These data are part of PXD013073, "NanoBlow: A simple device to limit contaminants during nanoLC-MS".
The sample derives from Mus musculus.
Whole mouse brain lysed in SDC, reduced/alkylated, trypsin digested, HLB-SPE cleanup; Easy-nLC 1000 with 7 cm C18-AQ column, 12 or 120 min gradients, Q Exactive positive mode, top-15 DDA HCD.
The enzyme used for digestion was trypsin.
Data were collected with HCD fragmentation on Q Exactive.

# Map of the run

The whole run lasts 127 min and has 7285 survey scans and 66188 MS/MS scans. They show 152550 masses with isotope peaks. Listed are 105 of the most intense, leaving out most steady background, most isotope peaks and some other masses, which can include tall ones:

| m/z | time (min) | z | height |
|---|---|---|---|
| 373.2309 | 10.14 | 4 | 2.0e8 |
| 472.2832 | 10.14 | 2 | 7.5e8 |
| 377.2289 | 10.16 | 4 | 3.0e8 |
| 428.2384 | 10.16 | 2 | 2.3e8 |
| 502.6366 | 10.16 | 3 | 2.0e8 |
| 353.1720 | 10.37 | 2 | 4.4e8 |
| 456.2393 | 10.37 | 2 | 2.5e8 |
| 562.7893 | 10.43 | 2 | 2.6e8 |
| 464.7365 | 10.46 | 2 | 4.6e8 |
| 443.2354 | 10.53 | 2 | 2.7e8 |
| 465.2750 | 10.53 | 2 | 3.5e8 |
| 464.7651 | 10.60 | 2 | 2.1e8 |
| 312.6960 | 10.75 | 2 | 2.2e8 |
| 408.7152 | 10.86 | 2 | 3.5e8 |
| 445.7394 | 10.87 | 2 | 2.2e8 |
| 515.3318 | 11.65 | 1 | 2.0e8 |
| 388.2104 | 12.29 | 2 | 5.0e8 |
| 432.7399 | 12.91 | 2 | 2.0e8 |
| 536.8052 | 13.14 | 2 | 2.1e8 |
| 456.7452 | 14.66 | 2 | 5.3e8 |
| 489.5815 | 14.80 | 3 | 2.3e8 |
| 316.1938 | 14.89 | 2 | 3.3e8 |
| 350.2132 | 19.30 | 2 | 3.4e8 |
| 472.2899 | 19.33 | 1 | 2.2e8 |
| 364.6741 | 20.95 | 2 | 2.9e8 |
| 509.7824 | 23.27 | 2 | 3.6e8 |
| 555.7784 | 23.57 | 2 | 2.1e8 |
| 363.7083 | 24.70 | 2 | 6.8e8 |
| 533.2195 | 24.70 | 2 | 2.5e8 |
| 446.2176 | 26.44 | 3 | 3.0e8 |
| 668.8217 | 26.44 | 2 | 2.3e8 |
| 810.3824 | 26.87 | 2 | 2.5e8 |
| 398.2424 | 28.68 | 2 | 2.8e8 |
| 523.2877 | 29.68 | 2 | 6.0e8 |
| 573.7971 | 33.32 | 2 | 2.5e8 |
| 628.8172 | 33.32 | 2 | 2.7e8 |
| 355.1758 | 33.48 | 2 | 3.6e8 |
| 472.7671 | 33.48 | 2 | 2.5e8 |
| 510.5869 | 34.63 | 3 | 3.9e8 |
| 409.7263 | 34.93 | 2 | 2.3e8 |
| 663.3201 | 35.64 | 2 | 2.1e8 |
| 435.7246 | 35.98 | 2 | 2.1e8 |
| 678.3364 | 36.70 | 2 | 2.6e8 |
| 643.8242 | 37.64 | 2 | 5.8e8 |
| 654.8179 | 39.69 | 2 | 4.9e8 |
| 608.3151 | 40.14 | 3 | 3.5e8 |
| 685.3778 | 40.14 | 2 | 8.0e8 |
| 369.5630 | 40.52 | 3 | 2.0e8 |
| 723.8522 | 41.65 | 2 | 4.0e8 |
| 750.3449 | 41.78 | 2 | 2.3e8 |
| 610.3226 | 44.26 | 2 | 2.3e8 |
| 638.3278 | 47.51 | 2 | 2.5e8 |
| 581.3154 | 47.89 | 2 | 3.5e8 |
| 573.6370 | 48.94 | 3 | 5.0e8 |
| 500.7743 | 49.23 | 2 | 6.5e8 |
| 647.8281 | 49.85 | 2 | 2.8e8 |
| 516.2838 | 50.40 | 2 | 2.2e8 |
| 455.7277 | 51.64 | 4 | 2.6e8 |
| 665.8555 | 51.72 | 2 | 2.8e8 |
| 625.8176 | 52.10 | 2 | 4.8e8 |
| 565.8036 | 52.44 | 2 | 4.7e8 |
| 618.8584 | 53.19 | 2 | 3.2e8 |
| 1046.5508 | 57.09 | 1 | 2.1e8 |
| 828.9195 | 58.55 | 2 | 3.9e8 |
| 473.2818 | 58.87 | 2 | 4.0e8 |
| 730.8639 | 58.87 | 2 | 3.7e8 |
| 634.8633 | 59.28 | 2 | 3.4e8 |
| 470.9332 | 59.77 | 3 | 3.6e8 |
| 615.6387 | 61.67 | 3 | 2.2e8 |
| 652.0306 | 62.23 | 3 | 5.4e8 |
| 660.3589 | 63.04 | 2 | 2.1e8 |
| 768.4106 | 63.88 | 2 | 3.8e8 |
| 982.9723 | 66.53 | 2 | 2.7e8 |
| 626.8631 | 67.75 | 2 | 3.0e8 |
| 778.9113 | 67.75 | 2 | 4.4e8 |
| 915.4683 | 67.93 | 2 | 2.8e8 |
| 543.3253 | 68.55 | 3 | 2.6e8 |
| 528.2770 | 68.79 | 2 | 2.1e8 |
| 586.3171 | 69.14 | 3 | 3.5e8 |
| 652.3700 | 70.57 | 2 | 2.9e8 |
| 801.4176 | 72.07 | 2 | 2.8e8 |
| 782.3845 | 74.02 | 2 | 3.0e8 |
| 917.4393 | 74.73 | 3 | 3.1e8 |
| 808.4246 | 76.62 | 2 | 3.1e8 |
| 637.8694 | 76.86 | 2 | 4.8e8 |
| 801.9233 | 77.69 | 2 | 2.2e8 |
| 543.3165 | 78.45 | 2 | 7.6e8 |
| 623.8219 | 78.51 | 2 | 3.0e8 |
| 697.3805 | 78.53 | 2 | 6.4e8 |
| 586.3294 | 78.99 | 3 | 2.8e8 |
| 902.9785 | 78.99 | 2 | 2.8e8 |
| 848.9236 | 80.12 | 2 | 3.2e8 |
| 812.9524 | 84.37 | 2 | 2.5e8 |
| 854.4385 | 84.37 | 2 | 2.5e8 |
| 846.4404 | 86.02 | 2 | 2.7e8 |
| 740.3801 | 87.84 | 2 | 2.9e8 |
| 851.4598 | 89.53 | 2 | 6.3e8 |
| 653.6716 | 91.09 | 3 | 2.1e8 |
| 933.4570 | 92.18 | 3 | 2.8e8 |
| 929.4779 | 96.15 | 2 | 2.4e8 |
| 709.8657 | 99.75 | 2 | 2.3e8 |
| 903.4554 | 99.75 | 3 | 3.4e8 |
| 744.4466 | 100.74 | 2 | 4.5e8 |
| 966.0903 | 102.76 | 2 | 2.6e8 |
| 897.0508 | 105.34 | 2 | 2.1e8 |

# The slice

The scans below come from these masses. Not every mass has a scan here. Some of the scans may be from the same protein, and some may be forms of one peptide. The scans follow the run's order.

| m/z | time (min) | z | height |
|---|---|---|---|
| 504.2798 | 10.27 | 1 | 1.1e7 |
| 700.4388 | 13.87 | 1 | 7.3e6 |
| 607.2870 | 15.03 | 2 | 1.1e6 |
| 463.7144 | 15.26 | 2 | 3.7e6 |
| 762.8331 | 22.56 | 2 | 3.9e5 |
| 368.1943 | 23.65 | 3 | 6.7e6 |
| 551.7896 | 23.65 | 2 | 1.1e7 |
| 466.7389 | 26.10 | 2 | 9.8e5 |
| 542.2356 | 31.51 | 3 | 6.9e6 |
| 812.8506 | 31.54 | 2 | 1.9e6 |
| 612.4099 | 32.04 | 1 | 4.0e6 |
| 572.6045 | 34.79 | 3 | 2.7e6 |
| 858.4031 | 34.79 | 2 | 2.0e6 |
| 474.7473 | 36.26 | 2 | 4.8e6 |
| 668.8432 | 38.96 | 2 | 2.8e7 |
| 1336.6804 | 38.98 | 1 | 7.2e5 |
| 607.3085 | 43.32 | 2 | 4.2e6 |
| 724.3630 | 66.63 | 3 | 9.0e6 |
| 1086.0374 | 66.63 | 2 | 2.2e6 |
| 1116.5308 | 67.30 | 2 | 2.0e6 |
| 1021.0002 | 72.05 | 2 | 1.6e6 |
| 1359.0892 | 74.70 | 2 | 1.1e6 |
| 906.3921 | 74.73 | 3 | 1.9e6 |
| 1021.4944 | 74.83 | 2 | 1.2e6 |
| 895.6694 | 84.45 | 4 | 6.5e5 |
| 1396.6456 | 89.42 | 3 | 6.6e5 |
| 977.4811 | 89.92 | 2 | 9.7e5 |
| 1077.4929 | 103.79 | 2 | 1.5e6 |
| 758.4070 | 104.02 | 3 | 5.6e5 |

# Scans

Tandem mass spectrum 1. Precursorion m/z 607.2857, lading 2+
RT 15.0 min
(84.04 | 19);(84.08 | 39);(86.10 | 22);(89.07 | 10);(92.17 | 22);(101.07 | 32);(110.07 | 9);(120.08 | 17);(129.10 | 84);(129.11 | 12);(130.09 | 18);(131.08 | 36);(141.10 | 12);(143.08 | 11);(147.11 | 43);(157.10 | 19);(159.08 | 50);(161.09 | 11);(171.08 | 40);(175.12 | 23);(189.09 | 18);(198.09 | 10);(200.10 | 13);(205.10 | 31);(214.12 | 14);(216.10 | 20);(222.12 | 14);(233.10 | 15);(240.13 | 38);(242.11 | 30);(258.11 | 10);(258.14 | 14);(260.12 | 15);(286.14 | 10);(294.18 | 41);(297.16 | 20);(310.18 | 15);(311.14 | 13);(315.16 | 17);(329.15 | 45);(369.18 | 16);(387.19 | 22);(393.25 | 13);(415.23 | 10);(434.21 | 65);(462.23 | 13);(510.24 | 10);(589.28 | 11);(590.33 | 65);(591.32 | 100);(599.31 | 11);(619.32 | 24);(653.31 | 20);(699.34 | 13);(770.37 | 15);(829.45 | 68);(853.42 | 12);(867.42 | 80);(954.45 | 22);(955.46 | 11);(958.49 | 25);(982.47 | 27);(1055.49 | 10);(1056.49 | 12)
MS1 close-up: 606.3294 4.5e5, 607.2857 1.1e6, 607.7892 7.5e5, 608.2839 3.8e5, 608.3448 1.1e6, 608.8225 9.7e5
Candidate sequences:
#1 SATSPASSSGAYK (good)
What each peak is:
| m/z | ion |
|---|---|
| 84.08 | imm. K-NH3 |
| 129.10 | y1-H2O |
| 130.09 | y1-NH3 |
| 131.08 | a2 |
| 147.11 | y1 |
| 159.08 | b2 |
| 198.09 | internal SGA-H2O |
| 216.10 | internal SGA |
| 242.11 | b3-H2O |
| 260.12 | b3 |
| 286.14 | internal TSP |
| 310.18 | y2 |
| 329.15 | b4-H2O |
| 434.21 | y9++ |
| 699.34 | y7 |
| 770.37 | y8 |
| 867.42 | y9 |
| 954.45 | y10 |
| 1055.49 | y11 |
| 1056.49 | y11 isotope |

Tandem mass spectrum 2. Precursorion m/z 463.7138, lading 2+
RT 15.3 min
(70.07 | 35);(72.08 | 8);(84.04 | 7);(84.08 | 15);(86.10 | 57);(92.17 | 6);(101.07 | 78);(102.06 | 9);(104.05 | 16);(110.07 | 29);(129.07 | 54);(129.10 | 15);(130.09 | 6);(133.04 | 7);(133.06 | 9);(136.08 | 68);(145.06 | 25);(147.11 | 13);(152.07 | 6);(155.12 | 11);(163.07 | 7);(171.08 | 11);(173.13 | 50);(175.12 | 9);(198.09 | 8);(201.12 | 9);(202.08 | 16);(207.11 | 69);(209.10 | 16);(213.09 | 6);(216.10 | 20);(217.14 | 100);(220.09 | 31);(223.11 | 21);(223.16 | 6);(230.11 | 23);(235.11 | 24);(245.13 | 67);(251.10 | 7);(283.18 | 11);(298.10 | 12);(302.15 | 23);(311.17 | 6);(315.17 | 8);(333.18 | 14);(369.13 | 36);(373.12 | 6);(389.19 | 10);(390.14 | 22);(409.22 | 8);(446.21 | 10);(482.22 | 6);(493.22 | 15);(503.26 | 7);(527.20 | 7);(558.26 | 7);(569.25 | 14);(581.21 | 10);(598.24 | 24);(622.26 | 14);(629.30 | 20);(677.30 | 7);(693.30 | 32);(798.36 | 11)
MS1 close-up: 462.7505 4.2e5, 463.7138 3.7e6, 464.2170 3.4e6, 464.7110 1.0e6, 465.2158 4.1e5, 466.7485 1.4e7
Candidate sequences:
#1 GASIAHC(+57.02)PN (firm)
What each peak is:
| m/z | ion |
|---|---|
| 70.07 | imm. P |
| 86.10 | imm. L/I |
| 101.07 | a2 |
| 110.07 | imm. H |
| 129.07 | b2 |
| 133.04 | imm. C(cam) |
| 133.06 | y1 |
| 198.09 | b3-H2O |
| 213.09 | y2-NH3 |
| 216.10 | b3 |
| 230.11 | y2 |
| 311.17 | b4-H2O |
| 369.13 | internal AHC(+57.02) |
| 373.12 | y3-NH3 |
| 390.14 | y3 |
| 409.22 | internal SIAH |
| 482.22 | internal IAHC(+57.02) |
| 527.20 | y4 |
| 581.21 | y5-NH3 |
| 598.24 | y5 |
| 798.36 | y7 |

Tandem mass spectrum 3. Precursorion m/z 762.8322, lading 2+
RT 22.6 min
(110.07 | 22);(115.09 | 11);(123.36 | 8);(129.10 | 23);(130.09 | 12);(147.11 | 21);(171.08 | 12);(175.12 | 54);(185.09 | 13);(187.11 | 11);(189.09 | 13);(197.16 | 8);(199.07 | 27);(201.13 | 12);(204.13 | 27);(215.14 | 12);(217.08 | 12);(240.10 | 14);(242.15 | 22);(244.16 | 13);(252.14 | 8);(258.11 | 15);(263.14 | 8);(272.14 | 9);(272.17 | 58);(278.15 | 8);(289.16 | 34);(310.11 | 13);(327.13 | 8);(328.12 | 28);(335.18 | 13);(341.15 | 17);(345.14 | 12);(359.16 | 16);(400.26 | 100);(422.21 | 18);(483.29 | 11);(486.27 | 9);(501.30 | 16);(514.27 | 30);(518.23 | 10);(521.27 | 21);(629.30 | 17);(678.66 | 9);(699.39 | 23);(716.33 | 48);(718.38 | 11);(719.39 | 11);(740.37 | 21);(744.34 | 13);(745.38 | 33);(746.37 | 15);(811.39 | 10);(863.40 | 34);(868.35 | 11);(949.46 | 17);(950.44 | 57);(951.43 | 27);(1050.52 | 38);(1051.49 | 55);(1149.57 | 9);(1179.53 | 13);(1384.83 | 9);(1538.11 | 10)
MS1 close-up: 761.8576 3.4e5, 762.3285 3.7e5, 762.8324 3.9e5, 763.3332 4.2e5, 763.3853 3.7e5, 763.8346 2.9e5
Candidate sequences:
#1 ESEQTSFSDQNPR (firm)
What each peak is:
| m/z | ion |
|---|---|
| 175.12 | y1 |
| 189.09 | a2 |
| 199.07 | b2-H2O |
| 217.08 | b2 |
| 272.17 | y2 |
| 327.13 | internal SEQ-H2O |
| 328.12 | b3-H2O |
| 341.15 | internal EQT-H2O |
| 345.14 | internal SEQ |
| 359.16 | internal EQT |
| 514.27 | y4 |
| 629.30 | y5 |
| 716.33 | y6 |
| 863.40 | y7 |
| 950.44 | y8 |
| 1051.49 | y9 |
| 1179.53 | y10 |

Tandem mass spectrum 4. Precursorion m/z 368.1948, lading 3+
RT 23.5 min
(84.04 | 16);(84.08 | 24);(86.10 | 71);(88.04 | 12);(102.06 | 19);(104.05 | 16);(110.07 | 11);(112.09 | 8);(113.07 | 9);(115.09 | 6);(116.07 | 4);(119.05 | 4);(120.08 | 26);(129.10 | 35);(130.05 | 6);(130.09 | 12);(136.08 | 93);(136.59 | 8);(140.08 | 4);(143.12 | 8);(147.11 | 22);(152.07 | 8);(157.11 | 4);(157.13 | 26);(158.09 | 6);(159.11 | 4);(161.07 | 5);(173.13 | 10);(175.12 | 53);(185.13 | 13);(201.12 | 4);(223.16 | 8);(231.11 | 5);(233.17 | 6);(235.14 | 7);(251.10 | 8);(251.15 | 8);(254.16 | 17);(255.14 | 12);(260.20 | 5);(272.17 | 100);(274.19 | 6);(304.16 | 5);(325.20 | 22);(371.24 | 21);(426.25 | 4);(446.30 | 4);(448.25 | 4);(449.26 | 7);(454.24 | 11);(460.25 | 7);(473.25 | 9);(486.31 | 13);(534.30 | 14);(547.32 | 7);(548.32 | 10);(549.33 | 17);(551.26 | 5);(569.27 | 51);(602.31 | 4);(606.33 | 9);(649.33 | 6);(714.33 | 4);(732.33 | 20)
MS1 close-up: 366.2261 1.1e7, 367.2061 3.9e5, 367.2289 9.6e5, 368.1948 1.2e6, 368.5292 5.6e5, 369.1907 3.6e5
Candidate sequences:
#1 RPAEDYVPR (firm)
What each peak is:
| m/z | ion |
|---|---|
| 84.04 | imm. E-H2O |
| 88.04 | imm. D |
| 102.06 | imm. E |
| 112.09 | imm. R-NH3 |
| 136.08 | imm. Y |
| 136.59 | y2++ |
| 157.11 | y1-H2O |
| 158.09 | y1-NH3 |
| 175.12 | y1 |
| 254.16 | b2 |
| 255.14 | y2-NH3 |
| 272.17 | y2 |
| 325.20 | b3 |
| 371.24 | y3 |
| 426.25 | a4 |
| 454.24 | b4 |
| 534.30 | y4 |
| 551.26 | b5-H2O |
| 569.27 | b5 |
| 649.33 | y5 |
| 714.33 | b6-H2O |
| 732.33 | b6 |

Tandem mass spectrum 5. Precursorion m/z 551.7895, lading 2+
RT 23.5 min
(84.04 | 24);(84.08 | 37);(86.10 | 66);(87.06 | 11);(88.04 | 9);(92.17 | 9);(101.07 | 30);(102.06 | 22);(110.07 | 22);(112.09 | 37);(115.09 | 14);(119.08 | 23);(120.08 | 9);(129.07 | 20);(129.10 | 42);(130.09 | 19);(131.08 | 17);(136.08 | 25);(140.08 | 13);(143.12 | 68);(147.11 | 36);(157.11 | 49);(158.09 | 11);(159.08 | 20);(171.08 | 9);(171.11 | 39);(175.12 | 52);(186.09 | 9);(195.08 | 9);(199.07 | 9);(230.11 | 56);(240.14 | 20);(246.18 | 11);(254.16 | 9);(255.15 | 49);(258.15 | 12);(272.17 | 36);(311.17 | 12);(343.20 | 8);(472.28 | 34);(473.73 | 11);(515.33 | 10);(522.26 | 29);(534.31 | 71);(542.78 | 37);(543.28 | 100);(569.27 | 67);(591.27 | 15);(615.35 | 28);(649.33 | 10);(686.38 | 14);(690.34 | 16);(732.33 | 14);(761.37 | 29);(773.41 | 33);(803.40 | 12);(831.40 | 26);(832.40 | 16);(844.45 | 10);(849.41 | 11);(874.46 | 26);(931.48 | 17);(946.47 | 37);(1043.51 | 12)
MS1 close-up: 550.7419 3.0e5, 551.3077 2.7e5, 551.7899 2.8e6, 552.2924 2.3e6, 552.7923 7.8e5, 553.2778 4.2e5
Same neutral mass as scan 4, at another charge and at about the same time. The peaks in common include scan 4's b2, b5, b6, y1, y2, y4 and y5.
Candidate sequences:
#1 RPAEDYVPR (firm)
What each peak is:
| m/z | ion |
|---|---|
| 84.04 | imm. E-H2O |
| 88.04 | imm. D |
| 102.06 | imm. E |
| 112.09 | imm. R-NH3 |
| 136.08 | imm. Y |
| 157.11 | y1-H2O |
| 158.09 | y1-NH3 |
| 175.12 | y1 |
| 254.16 | b2 |
| 255.15 | y2-NH3 |
| 272.17 | y2 |
| 473.73 | y8++ |
| 534.31 | y4 |
| 542.78 | precursor-H2O++ |
| 543.28 | precursor-NH3++ |
| 569.27 | b5 |
| 649.33 | y5 |
| 732.33 | b6 |
| 803.40 | a7 |
| 831.40 | b7 |
| 849.41 | y7 |
| 946.47 | y8 |
Further peaks fit a co-eluting peptide: TQLAVC(+57.02)QQR [z=2] - b2 230.11, b3 343.20, y4 591.27, y5 690.34, y6 761.37, y7 874.46

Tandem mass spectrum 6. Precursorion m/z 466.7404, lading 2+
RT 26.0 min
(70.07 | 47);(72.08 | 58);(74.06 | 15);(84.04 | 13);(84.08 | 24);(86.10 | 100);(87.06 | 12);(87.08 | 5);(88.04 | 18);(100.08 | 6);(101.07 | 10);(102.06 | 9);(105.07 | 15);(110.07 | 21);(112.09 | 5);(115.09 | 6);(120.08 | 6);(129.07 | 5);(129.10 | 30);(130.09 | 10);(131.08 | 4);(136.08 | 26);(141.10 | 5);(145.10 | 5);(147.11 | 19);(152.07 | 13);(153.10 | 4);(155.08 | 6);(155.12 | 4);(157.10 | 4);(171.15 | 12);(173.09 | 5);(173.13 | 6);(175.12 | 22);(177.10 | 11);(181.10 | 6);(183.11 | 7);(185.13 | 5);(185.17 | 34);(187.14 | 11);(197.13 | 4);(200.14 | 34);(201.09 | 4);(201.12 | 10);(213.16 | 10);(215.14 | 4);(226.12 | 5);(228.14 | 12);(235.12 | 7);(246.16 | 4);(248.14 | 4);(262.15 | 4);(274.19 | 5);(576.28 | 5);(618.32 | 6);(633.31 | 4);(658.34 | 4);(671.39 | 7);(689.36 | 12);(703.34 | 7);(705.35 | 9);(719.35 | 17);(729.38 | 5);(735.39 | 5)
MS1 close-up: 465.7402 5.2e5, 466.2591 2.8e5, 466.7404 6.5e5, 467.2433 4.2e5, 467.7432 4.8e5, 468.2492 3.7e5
Candidate sequences: not identified

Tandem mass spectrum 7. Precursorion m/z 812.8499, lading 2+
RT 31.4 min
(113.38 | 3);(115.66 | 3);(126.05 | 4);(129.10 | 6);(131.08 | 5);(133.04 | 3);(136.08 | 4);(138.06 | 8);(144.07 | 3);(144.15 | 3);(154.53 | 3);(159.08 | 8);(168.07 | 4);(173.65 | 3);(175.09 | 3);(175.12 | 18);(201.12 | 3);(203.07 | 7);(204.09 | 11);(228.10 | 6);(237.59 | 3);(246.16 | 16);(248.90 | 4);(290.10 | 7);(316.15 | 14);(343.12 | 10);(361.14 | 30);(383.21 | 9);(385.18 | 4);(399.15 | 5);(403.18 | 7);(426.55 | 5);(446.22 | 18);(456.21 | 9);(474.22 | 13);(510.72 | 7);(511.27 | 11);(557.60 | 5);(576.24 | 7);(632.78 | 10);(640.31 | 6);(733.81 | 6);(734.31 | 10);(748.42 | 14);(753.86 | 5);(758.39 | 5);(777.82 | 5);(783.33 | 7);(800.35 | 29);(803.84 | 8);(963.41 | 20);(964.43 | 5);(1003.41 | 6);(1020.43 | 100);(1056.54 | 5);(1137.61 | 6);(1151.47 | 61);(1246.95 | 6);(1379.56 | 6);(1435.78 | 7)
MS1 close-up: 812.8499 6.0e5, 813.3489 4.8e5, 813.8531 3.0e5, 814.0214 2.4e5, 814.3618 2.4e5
Candidate sequences:
#1 ASSDLMGYC(+57.02)EQHAR (firm)
What each peak is:
| m/z | ion |
|---|---|
| 131.08 | a2 |
| 133.04 | imm. C(cam) |
| 136.08 | imm. Y |
| 159.08 | b2 |
| 175.12 | y1 |
| 203.07 | internal SD |
| 228.10 | b3-H2O |
| 246.16 | y2 |
| 290.10 | internal SSD |
| 316.15 | internal SDL |
| 343.12 | b4-H2O |
| 361.14 | b4 |
| 383.21 | y3 |
| 403.18 | internal SSDL |
| 446.22 | a5 |
| 456.21 | b5-H2O |
| 474.22 | b5 |
| 510.72 | y8++ |
| 511.27 | y4 |
| 576.24 | y9++ |
| 632.78 | y10++ |
| 640.31 | y5 |
| 733.81 | y12++ |
| 734.31 | y12++ isotope |
| 783.33 | y6-NH3 |
| 800.35 | y6 |
| 803.84 | precursor-H2O++ |
| 963.41 | y7 |
| 1003.41 | y8-NH3 |
| 1020.43 | y8 |
| 1151.47 | y9 |
| 1379.56 | y11 |

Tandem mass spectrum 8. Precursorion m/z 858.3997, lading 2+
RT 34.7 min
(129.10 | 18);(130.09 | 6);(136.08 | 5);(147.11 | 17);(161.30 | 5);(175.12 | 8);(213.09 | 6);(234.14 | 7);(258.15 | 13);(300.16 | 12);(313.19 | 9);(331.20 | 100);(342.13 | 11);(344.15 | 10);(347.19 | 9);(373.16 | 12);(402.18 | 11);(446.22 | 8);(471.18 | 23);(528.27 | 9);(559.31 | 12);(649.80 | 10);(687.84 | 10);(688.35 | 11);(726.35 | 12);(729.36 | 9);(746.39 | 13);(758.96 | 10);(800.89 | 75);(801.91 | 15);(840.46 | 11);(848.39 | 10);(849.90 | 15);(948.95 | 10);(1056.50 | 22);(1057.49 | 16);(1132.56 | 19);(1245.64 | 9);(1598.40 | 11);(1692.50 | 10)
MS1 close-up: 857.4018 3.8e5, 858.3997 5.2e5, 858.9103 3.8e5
Candidate sequences:
#1 DPEEIEKEEQAAAEK (firm)
What each peak is:
| m/z | ion |
|---|---|
| 129.10 | y1-H2O |
| 130.09 | y1-NH3 |
| 147.11 | y1 |
| 213.09 | b2 |
| 258.15 | y2-H2O |
| 342.13 | b3 |
| 347.19 | y3 |
| 471.18 | b4 |
| 649.80 | b11++ |
| 687.84 | y12++ |
| 800.89 | y14++ |
| 849.90 | precursor-NH3++ |
| 1132.56 | y10 |
| 1245.64 | y11 |

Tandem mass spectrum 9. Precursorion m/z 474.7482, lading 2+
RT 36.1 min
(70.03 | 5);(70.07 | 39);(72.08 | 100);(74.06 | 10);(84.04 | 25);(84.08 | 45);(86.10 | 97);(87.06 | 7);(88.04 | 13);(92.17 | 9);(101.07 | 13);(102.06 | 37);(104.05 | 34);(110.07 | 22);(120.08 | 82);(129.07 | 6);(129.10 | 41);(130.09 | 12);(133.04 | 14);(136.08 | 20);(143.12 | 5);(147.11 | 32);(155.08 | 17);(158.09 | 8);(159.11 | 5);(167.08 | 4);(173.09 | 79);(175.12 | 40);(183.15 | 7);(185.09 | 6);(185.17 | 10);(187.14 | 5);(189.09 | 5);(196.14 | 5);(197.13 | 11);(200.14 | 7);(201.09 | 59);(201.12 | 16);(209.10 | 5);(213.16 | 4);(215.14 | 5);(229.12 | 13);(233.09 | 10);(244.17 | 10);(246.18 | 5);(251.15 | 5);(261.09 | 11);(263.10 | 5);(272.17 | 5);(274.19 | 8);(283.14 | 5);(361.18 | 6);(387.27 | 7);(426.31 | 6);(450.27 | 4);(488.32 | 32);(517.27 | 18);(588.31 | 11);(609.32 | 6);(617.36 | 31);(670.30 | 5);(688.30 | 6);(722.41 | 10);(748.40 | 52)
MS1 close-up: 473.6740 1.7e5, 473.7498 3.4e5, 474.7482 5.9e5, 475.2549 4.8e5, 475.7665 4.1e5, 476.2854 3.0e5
Candidate sequences:
#1 AEMETLVR (firm)
What each peak is:
| m/z | ion |
|---|---|
| 72.08 | imm. V |
| 74.06 | imm. T |
| 84.04 | imm. E-H2O |
| 86.10 | imm. L/I |
| 102.06 | imm. E |
| 104.05 | imm. M |
| 158.09 | y1-NH3 |
| 173.09 | a2 |
| 175.12 | y1 |
| 185.17 | internal LV-CO |
| 187.14 | internal TL-CO |
| 197.13 | internal TL-H2O |
| 201.09 | b2 |
| 213.16 | internal LV |
| 215.14 | internal TL |
| 233.09 | internal EM-CO |
| 261.09 | internal EM |
| 274.19 | y2 |
| 387.27 | y3 |
| 488.32 | y4 |
| 617.36 | y5 |
| 748.40 | y6 |

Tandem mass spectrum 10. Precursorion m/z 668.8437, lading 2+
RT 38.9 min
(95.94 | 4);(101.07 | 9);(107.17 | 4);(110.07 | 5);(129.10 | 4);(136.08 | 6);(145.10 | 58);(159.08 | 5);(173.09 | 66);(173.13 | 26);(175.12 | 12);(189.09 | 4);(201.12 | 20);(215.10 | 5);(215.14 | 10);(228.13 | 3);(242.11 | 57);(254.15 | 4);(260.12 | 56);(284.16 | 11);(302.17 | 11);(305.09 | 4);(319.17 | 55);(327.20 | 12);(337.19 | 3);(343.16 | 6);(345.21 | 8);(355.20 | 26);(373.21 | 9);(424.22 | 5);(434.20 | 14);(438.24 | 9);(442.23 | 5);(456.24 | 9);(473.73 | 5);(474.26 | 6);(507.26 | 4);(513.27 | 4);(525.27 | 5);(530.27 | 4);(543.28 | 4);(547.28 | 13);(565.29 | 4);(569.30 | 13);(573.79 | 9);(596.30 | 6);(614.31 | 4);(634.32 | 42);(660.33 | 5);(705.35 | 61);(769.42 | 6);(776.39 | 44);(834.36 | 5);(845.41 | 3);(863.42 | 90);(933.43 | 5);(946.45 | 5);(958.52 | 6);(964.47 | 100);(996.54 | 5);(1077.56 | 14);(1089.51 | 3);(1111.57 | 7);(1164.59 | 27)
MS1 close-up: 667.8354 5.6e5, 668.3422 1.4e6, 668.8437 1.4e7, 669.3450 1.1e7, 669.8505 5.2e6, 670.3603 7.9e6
Candidate sequences:
#1 TASLTSAASIDGSR (firm)
What each peak is:
| m/z | ion |
|---|---|
| 145.10 | a2 |
| 159.08 | internal AS |
| 173.09 | b2 |
| 173.13 | internal SL-CO |
| 175.12 | y1 |
| 189.09 | internal TS |
| 201.12 | internal SL |
| 215.14 | internal LT |
| 242.11 | b3-H2O |
| 260.12 | b3 |
| 284.16 | internal SLT-H2O |
| 302.17 | internal SLT |
| 319.17 | y3 |
| 345.21 | a4 |
| 355.20 | b4-H2O |
| 373.21 | b4 |
| 434.20 | y4 |
| 456.24 | b5-H2O |
| 473.73 | y10-H2O++ |
| 474.26 | b5 |
| 530.27 | y11-H2O++ |
| 543.28 | b6-H2O |
| 547.28 | y5 |
| 573.79 | y12-H2O++ |
| 614.31 | b7-H2O |
| 634.32 | y6 |
| 705.35 | y7 |
| 776.39 | y8 |
| 845.41 | y9-H2O |
| 863.42 | y9 |
| 964.47 | y10 |
| 1077.56 | y11 |
| 1164.59 | y12 |

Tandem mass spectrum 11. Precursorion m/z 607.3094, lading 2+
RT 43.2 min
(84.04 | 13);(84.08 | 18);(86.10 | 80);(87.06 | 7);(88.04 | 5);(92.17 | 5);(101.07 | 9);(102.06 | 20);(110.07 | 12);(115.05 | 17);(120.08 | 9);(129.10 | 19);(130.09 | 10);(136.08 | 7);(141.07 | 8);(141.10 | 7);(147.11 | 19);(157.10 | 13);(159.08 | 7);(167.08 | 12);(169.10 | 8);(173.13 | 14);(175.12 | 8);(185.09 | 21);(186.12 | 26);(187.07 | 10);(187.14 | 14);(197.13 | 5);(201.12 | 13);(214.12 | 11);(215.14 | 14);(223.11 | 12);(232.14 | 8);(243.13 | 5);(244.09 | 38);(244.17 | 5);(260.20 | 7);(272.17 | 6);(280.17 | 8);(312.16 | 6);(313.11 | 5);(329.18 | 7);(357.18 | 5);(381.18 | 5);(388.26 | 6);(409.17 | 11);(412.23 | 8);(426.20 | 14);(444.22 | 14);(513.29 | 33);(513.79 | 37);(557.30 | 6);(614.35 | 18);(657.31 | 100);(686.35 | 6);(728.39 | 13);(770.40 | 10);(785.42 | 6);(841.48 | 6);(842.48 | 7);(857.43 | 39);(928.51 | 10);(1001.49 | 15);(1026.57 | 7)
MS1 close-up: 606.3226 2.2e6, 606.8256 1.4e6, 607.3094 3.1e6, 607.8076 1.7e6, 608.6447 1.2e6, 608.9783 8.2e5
Candidate sequences:
#1 GGEISIPC(+57.02)QPR (firm)
What each peak is:
| m/z | ion |
|---|---|
| 84.04 | imm. E-H2O |
| 86.10 | imm. L/I |
| 87.06 | a2 |
| 101.07 | imm. Q |
| 102.06 | imm. E |
| 115.05 | b2 |
| 175.12 | y1 |
| 244.09 | b3 |
| 272.17 | y2 |
| 329.18 | a4 |
| 357.18 | b4 |
| 426.20 | b5-H2O |
| 557.30 | b6 |
| 657.31 | y5 |
| 770.40 | y6 |
| 857.43 | y7 |

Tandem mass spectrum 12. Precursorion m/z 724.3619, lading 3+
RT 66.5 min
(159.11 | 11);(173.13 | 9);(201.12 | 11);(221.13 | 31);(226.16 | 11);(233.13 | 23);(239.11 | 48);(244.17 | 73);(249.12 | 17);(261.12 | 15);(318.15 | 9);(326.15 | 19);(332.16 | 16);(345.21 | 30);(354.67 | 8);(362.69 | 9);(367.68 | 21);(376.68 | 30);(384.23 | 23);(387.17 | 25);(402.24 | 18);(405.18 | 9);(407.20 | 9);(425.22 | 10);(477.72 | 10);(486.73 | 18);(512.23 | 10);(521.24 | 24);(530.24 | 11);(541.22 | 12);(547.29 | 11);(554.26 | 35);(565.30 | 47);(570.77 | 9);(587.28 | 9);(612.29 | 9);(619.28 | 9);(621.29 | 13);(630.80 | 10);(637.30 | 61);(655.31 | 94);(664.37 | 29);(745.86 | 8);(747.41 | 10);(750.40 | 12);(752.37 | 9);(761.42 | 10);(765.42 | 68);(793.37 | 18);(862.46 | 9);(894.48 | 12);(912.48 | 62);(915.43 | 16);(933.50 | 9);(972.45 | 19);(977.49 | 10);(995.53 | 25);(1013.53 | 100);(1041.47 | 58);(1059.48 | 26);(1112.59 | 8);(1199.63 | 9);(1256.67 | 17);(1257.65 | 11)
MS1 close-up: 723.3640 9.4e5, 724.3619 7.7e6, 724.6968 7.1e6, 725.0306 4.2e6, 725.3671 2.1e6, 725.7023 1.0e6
Candidate sequences:
#1 THSVETPYGSVTFTVYGTPK (firm)
What each peak is:
| m/z | ion |
|---|---|
| 173.13 | internal VT-CO |
| 201.12 | internal VT |
| 221.13 | internal TF-CO |
| 226.16 | y2-H2O |
| 233.13 | internal PY-CO |
| 239.11 | b2 |
| 244.17 | y2 |
| 249.12 | internal TF |
| 261.12 | internal PY |
| 318.15 | internal PYG |
| 326.15 | b3 |
| 345.21 | y3 |
| 367.68 | b7-H2O++ |
| 376.68 | b7++ |
| 384.23 | y4-H2O |
| 402.24 | y4 |
| 405.18 | internal PYGS |
| 407.20 | b4-H2O |
| 425.22 | b4 |
| 477.72 | b9-H2O++ |
| 486.73 | b9++ |
| 521.24 | b10-H2O++ |
| 530.24 | b10++ |
| 547.29 | y5-H2O |
| 554.26 | b5 |
| 565.30 | y5 |
| 570.77 | b11-H2O++ |
| 621.29 | b12-H2O++ |
| 637.30 | b6-H2O |
| 655.31 | b6 |
| 664.37 | y6 |
| 747.41 | y7-H2O |
| 765.42 | y7 |
| 894.48 | y8-H2O |
| 912.48 | y8 |
| 915.43 | b8 |
| 972.45 | b9 |
| 995.53 | y9-H2O |
| 1013.53 | y9 |
| 1041.47 | b10-H2O |
| 1059.48 | b10 |
| 1199.63 | y11 |

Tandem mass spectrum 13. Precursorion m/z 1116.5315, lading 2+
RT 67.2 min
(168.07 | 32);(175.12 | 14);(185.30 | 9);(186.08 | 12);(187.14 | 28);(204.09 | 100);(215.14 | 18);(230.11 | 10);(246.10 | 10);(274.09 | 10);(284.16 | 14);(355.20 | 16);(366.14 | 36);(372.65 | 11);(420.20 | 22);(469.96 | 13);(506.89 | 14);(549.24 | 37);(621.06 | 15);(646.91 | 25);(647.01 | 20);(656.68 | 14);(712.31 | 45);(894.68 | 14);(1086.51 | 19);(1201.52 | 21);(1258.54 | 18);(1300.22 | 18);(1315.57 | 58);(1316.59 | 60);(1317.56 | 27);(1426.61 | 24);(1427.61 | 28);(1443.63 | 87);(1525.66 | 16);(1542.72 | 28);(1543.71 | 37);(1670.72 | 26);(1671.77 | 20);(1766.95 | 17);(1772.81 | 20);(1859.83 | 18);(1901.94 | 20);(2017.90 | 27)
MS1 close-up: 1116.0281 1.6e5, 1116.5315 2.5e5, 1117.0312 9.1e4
Candidate sequences:
#1 TISASTQ(+0.98)VQGGDFNLYENMR (good)
What each peak is:
| m/z | ion |
|---|---|
| 175.12 | y1 |
| 187.14 | a2 |
| 215.14 | b2 |
| 284.16 | b3-H2O |
| 355.20 | b4-H2O |
| 420.20 | y3 |
| 549.24 | y4 |
| 712.31 | y5 |
| 1086.51 | y8 |
| 1201.52 | y9 |
| 1258.54 | y10 |
| 1315.57 | y11 |
| 1316.59 | y11 isotope |
| 1426.61 | y12-NH3 |
| 1427.61 | y12-NH3 isotope |
| 1443.63 | y12 |
| 1525.66 | y13-NH3 |
| 1542.72 | y13 |
| 1671.77 | y14 |
| 1772.81 | y15 |
| 1859.83 | y16 |
| 2017.90 | y18 |

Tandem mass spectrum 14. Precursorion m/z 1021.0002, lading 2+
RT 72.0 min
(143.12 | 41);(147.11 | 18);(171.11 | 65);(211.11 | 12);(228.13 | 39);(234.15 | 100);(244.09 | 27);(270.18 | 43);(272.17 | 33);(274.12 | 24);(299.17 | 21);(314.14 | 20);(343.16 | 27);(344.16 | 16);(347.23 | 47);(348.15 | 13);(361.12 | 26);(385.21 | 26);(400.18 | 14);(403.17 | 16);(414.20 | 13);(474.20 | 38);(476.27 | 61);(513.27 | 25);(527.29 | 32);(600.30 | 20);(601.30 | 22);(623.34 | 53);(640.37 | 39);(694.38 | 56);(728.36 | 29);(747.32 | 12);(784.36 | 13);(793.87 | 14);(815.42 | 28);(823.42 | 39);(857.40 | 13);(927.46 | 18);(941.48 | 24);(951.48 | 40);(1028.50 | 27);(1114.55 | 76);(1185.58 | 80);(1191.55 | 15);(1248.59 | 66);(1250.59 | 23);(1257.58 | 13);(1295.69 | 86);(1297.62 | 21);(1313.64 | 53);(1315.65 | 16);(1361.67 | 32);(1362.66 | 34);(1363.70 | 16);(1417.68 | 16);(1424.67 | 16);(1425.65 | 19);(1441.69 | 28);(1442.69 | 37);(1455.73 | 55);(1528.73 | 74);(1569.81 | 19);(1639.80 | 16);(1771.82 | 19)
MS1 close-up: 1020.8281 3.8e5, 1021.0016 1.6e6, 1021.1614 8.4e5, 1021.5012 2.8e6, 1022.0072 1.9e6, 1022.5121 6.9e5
Candidate sequences:
#1 GIVDQSQQAYQEAFEISK (firm)
What each peak is:
| m/z | ion |
|---|---|
| 143.12 | a2 |
| 147.11 | y1 |
| 171.11 | b2 |
| 234.15 | y2 |
| 244.09 | internal DQ |
| 270.18 | b3 |
| 343.16 | internal VDQ |
| 344.16 | internal QSQ |
| 347.23 | y3 |
| 348.15 | internal EAF |
| 385.21 | b4 |
| 476.27 | y4 |
| 513.27 | b5 |
| 600.30 | b6 |
| 623.34 | y5 |
| 694.38 | y6 |
| 728.36 | b7 |
| 823.42 | y7 |
| 927.46 | b9 |
| 951.48 | y8 |
| 1114.55 | y9 |
| 1185.58 | y10 |
| 1313.64 | y11 |
| 1424.67 | y12-NH3 |
| 1441.69 | y12 |
| 1442.69 | y12 isotope |
| 1528.73 | y13 |
| 1771.82 | y15 |

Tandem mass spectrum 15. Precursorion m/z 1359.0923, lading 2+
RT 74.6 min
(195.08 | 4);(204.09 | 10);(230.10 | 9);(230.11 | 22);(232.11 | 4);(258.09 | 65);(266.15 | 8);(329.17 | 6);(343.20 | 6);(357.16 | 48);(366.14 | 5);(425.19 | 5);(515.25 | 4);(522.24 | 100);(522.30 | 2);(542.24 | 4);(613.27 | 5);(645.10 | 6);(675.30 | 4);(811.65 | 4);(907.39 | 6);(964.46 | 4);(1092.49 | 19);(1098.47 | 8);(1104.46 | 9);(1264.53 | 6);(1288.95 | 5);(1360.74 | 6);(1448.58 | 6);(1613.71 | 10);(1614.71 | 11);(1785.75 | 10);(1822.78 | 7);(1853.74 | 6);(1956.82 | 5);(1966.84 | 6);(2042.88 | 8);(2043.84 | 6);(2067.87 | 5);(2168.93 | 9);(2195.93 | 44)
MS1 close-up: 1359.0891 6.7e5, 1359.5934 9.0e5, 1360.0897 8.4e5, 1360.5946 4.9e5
Candidate sequences:
#1 TQLGDC(+57.02)SGIGDPTHYGYSTGQPC(+57.02)VF (good)
What each peak is:
| m/z | ion |
|---|---|
| 230.10 | internal PC(+57.02)-CO |
| 230.11 | b2 |
| 258.09 | internal PC(+57.02) |
| 343.20 | b3 |
| 357.16 | internal PC(+57.02)V |
| 425.19 | y3 |
| 515.25 | b5 |
| 522.24 | y4 |
| 1098.47 | b21++ |
| 1104.46 | b11 |
| 1613.71 | y14 |
| 1614.71 | y14 isotope |
| 1785.75 | y16 |
| 1822.78 | b17 |
| 2042.88 | y19 |
| 2067.87 | b20 |
| 2195.93 | b21 |

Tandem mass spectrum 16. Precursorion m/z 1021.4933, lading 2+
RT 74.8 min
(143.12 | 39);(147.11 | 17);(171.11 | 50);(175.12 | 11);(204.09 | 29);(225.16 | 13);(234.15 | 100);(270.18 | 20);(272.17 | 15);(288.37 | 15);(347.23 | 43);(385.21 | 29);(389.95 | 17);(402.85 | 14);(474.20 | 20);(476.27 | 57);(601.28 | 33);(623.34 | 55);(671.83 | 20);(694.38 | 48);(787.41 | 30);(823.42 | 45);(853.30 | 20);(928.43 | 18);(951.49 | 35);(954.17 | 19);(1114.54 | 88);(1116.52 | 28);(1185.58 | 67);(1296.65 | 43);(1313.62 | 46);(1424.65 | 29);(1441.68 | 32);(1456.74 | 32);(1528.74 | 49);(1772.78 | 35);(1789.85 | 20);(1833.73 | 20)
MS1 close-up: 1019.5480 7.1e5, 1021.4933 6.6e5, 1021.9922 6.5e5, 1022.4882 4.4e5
Relative to scan 14, the neutral mass is about 0.99 Da heavier. The peaks in common include that scan's y6, y7, y8, y9, y10, y11, y12 and y13. Shifted by that mass: scan 14's b6 to 601.28, b9 to 928.43, y15 to 1772.78.
Candidate sequences:
#1 GIVDQ(+0.98)SQQAYQEAFEISK (good)
What each peak is:
| m/z | ion |
|---|---|
| 143.12 | a2 |
| 147.11 | y1 |
| 171.11 | b2 |
| 234.15 | y2 |
| 270.18 | b3 |
| 347.23 | y3 |
| 385.21 | b4 |
| 476.27 | y4 |
| 601.28 | b6 |
| 623.34 | y5 |
| 694.38 | y6 |
| 823.42 | y7 |
| 928.43 | b9 |
| 951.49 | y8 |
| 1114.54 | y9 |
| 1185.58 | y10 |
| 1313.62 | y11 |
| 1424.65 | y12-NH3 |
| 1441.68 | y12 |
| 1528.74 | y13 |
| 1772.78 | y15 |

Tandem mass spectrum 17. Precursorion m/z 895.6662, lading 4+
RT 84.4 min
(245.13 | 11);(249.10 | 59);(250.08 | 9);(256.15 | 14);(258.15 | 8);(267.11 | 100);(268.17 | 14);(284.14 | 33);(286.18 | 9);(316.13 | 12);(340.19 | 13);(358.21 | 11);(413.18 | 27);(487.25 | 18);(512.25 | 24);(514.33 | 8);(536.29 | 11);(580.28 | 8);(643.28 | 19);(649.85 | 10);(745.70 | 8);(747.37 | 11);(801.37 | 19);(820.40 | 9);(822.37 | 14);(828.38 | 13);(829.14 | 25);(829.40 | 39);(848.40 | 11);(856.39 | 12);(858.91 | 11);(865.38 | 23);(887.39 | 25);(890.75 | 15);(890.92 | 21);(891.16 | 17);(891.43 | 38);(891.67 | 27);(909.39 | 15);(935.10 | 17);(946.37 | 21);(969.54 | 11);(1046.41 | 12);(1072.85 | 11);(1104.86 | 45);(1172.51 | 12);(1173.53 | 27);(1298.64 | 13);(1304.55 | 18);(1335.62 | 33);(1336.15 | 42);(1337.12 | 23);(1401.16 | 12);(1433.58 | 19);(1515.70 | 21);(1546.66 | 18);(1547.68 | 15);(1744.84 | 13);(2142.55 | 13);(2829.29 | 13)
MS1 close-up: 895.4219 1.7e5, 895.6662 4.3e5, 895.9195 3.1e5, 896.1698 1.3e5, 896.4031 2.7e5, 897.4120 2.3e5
Candidate sequences:
#1 EHPWEVMPDLYFYRDPEEIEKEEQ(+0.98)AAAEK (tentative)
#2 EHPWEVMPDLYFYRDPEEIEKEEQAAAEK picked at isotope +1 (speculative)
What each peak is for the leading candidate:
| m/z | ion |
|---|---|
| 249.10 | b2-H2O |
| 258.15 | y2-H2O |
| 267.11 | b2 |
| 413.18 | internal PWE |
| 512.25 | internal PWEV |
| 801.37 | y14++ |
| 820.40 | y20+++ |
| 829.14 | y27++++ |
| 829.40 | y27++++ isotope |
| 858.91 | y15++ |
| 891.16 | precursor-H2O++++ |
| 909.39 | b7 |
| 1173.53 | y19++ |
| 1336.15 | y22++ |
| 1515.70 | y25++ |

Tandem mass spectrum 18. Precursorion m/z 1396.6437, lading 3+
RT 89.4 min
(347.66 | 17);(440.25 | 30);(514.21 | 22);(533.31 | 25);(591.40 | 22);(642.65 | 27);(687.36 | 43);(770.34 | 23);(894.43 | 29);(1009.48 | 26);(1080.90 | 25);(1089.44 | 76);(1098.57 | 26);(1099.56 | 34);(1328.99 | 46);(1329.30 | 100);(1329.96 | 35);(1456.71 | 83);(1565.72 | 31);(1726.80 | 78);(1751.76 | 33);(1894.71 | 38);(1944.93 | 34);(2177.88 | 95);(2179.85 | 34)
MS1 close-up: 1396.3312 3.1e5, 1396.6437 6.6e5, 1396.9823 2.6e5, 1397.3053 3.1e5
Candidate sequences:
#1 KVDGSLSPQWGTAEPTLQIPSVSFEDEGTYEC(+57.02)EAENSK picked at isotope +2 (tentative)
#2 KVDGSLSPQWGTAEPTLQ(+0.98)IPSVSFEDEGTYEC(+57.02)EAENSK picked at isotope +1 (speculative)
What each peak is for the leading candidate:
| m/z | ion |
|---|---|
| 440.25 | internal PTLQ |
| 687.36 | b7 |
| 1089.44 | y19++ |
| 1098.57 | b10 |
| 1456.71 | b14 |
| 1894.71 | y16 |
| 2177.88 | y19 |

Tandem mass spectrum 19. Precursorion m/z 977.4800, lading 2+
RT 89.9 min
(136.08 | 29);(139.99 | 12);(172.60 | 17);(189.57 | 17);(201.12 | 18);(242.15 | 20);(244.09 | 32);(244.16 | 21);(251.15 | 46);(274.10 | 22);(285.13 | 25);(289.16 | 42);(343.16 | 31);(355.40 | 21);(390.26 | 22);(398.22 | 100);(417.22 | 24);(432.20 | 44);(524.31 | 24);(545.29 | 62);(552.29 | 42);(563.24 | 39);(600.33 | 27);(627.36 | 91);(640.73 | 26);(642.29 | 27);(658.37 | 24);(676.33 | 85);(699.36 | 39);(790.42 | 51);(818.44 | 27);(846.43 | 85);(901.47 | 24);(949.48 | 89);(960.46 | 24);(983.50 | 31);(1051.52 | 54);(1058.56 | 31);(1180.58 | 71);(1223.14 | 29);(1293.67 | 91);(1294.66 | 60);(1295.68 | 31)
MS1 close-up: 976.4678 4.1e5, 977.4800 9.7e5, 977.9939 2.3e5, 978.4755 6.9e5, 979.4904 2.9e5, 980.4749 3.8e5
Candidate sequences:
#1 SSC(+57.02)VNILENFYPLQGGR (good)
What each peak is:
| m/z | ion |
|---|---|
| 136.08 | imm. Y |
| 289.16 | y3 |
| 417.22 | y4 |
| 627.36 | y6 |
| 790.42 | y7 |
| 1051.52 | y9 |
| 1180.58 | y10 |
| 1293.67 | y11 |

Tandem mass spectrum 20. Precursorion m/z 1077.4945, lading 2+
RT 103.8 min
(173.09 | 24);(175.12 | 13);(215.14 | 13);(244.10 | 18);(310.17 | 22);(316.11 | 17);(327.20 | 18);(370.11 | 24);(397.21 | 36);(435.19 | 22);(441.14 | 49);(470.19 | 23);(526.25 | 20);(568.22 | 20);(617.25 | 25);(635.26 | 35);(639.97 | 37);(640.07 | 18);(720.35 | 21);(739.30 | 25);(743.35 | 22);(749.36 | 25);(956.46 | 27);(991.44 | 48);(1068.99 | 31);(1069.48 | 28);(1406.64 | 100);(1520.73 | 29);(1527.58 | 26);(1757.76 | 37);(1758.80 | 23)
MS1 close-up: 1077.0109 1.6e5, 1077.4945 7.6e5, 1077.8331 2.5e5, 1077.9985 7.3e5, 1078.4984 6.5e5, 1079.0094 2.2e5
Candidate sequences:
#1 TAFDEAIAELDTLSEESYK with a sodium ion in place of a proton (+21.982 Da); the site is not settled (tentative)
What each peak is:
| m/z | ion |
|---|---|
| 173.09 | b2 |
| 215.14 | internal TL |
| 310.17 | y2 |
| 316.11 | internal DEA |
| 397.21 | y3 |
| 435.19 | b4 |
| 526.25 | y4 |
| 617.25 | b6-H2O |
| 635.26 | b6 |
| 956.46 | y8 |
| 991.44 | y17++ |
| 1068.99 | precursor-NH3++ |
| 1406.64 | y12 |
| 1757.76 | b16 |

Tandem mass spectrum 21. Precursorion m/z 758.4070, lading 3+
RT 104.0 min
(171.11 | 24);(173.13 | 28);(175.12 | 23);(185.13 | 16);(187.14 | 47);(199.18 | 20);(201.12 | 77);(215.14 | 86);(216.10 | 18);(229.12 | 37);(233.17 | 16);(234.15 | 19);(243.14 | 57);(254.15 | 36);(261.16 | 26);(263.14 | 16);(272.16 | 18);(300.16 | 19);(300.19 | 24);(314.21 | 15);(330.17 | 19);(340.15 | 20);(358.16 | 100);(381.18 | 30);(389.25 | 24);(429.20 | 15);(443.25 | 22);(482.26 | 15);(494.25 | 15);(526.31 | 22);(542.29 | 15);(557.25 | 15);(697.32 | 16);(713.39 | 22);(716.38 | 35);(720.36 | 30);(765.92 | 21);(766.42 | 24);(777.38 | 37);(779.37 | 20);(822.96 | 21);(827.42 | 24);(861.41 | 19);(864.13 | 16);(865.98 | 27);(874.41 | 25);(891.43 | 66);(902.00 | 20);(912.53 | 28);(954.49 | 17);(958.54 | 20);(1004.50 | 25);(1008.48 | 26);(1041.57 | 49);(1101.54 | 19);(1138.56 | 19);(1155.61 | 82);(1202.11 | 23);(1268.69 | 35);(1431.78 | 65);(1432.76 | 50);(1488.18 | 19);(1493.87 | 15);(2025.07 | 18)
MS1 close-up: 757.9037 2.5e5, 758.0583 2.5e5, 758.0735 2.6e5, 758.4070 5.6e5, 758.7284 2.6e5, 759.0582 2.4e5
Candidate sequences:
#1 LEDLASLVYLNESSVLHTLR picked at isotope +1 (tentative)
What each peak is:
| m/z | ion |
|---|---|
| 175.12 | y1 |
| 215.14 | a2 |
| 243.14 | b2 |
| 254.15 | internal LAS-H2O |
| 272.16 | internal LAS |
| 300.16 | internal DLA |
| 300.19 | internal SLV |
| 330.17 | a3 |
| 340.15 | b3-H2O |
| 358.16 | b3 |
| 389.25 | y3 |
| 429.20 | internal EDLA |
| 526.31 | y4 |
| 542.29 | b5 |
| 716.38 | y12++ |
| 765.92 | y13++ |
| 766.42 | y13++ isotope |
| 865.98 | y15++ |
| 912.53 | y8 |
| 1041.57 | y9 |
| 1155.61 | y10 |
| 1268.69 | y11 |
| 1431.78 | y12 |

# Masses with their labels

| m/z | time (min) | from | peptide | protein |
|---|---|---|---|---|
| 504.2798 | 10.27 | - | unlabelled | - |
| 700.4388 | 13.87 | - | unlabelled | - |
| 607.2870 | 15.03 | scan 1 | SATSPASSSGAYK | Arhgef33 |
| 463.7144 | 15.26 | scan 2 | GASIAHC(+57.02)PN | Gda |
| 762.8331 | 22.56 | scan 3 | ESEQTSFSDQNPR | Arhgef33 |
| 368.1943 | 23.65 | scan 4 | RPAEDYVPR | Tceal3 (or a close relative) |
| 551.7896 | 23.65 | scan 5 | RPAEDYVPR | Tceal3 (or a close relative) |
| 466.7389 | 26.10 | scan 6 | unlabelled | - |
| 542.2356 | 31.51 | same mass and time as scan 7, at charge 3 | ASSDLMGYC(+57.02)EQHAR | Gng7 |
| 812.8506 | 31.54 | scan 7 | ASSDLMGYC(+57.02)EQHAR | Gng7 |
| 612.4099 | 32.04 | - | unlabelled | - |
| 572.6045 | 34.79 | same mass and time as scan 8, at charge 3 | DPEEIEKEEQAAAEK | Rpsa |
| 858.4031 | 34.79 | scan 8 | DPEEIEKEEQAAAEK | Rpsa |
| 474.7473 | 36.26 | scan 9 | AEMETLVR | Dpysl5 |
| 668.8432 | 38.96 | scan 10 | TASLTSAASIDGSR | Ndrg2 |
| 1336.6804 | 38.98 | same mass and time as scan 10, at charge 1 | TASLTSAASIDGSR | Ndrg2 |
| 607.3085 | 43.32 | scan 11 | GGEISIPC(+57.02)QPR | Cntn2 |
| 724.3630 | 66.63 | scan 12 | THSVETPYGSVTFTVYGTPK | Ndrg2 |
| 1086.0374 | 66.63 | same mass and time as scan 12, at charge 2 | THSVETPYGSVTFTVYGTPK | Ndrg2 |
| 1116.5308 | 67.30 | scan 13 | TISASTQ(+0.98)VQGGDFNLYENMR | Dpysl5 |
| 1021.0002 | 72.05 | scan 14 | GIVDQSQQAYQEAFEISK | Ywhaz |
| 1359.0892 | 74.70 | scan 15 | TQLGDC(+57.02)SGIGDPTHYGYSTGQPC(+57.02)VF | Atp1b2 |
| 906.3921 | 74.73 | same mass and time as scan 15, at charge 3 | TQLGDC(+57.02)SGIGDPTHYGYSTGQPC(+57.02)VF | Atp1b2 |
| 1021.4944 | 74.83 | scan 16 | GIVDQ(+0.98)SQQAYQEAFEISK | Ywhaz |
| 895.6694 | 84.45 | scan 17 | EHPWEVMPDLYFYRDPEEIEKEEQ(+0.98)AAAEK (uncertain) | Rpsa, if the peptide is right |
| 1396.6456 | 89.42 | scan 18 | KVDGSLSPQWGTAEPTLQIPSVSFEDEGTYEC(+57.02)EAENSK picked at isotope +2 (uncertain) | Cntn2, if the peptide is right |
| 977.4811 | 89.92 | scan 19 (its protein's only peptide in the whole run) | SSC(+57.02)VNILENFYPLQGGR | Abcb9 (rests on one peptide) |
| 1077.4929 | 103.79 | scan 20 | TAFDEAIAELDTLSEESYK with a sodium ion in place of a proton (+21.982 Da); the site is not settled (only a guess) | Ywhaz, if the peptide is right |
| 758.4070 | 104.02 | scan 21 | LEDLASLVYLNESSVLHTLR picked at isotope +1 (only a guess) | Myo18a, if the peptide is right |

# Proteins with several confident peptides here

- Scans 1 and 3: 2 peptides of Rho guanine nucleotide exchange factor 33 (Arhgef33, Q8BW86). These scans cover residues 687-699 and 804-816 of its 850 residues.
- Scans 9 and 13: 2 peptides of Dihydropyrimidinase-related protein 5 (Dpysl5, Q9EQF6). These scans cover residues 143-150 and 412-431 of its 564 residues.
- Scans 10 and 12: 2 peptides of Protein NDRG2 (Ndrg2, Q9QYG0). These scans cover residues 40-59 and 330-343 of its 371 residues.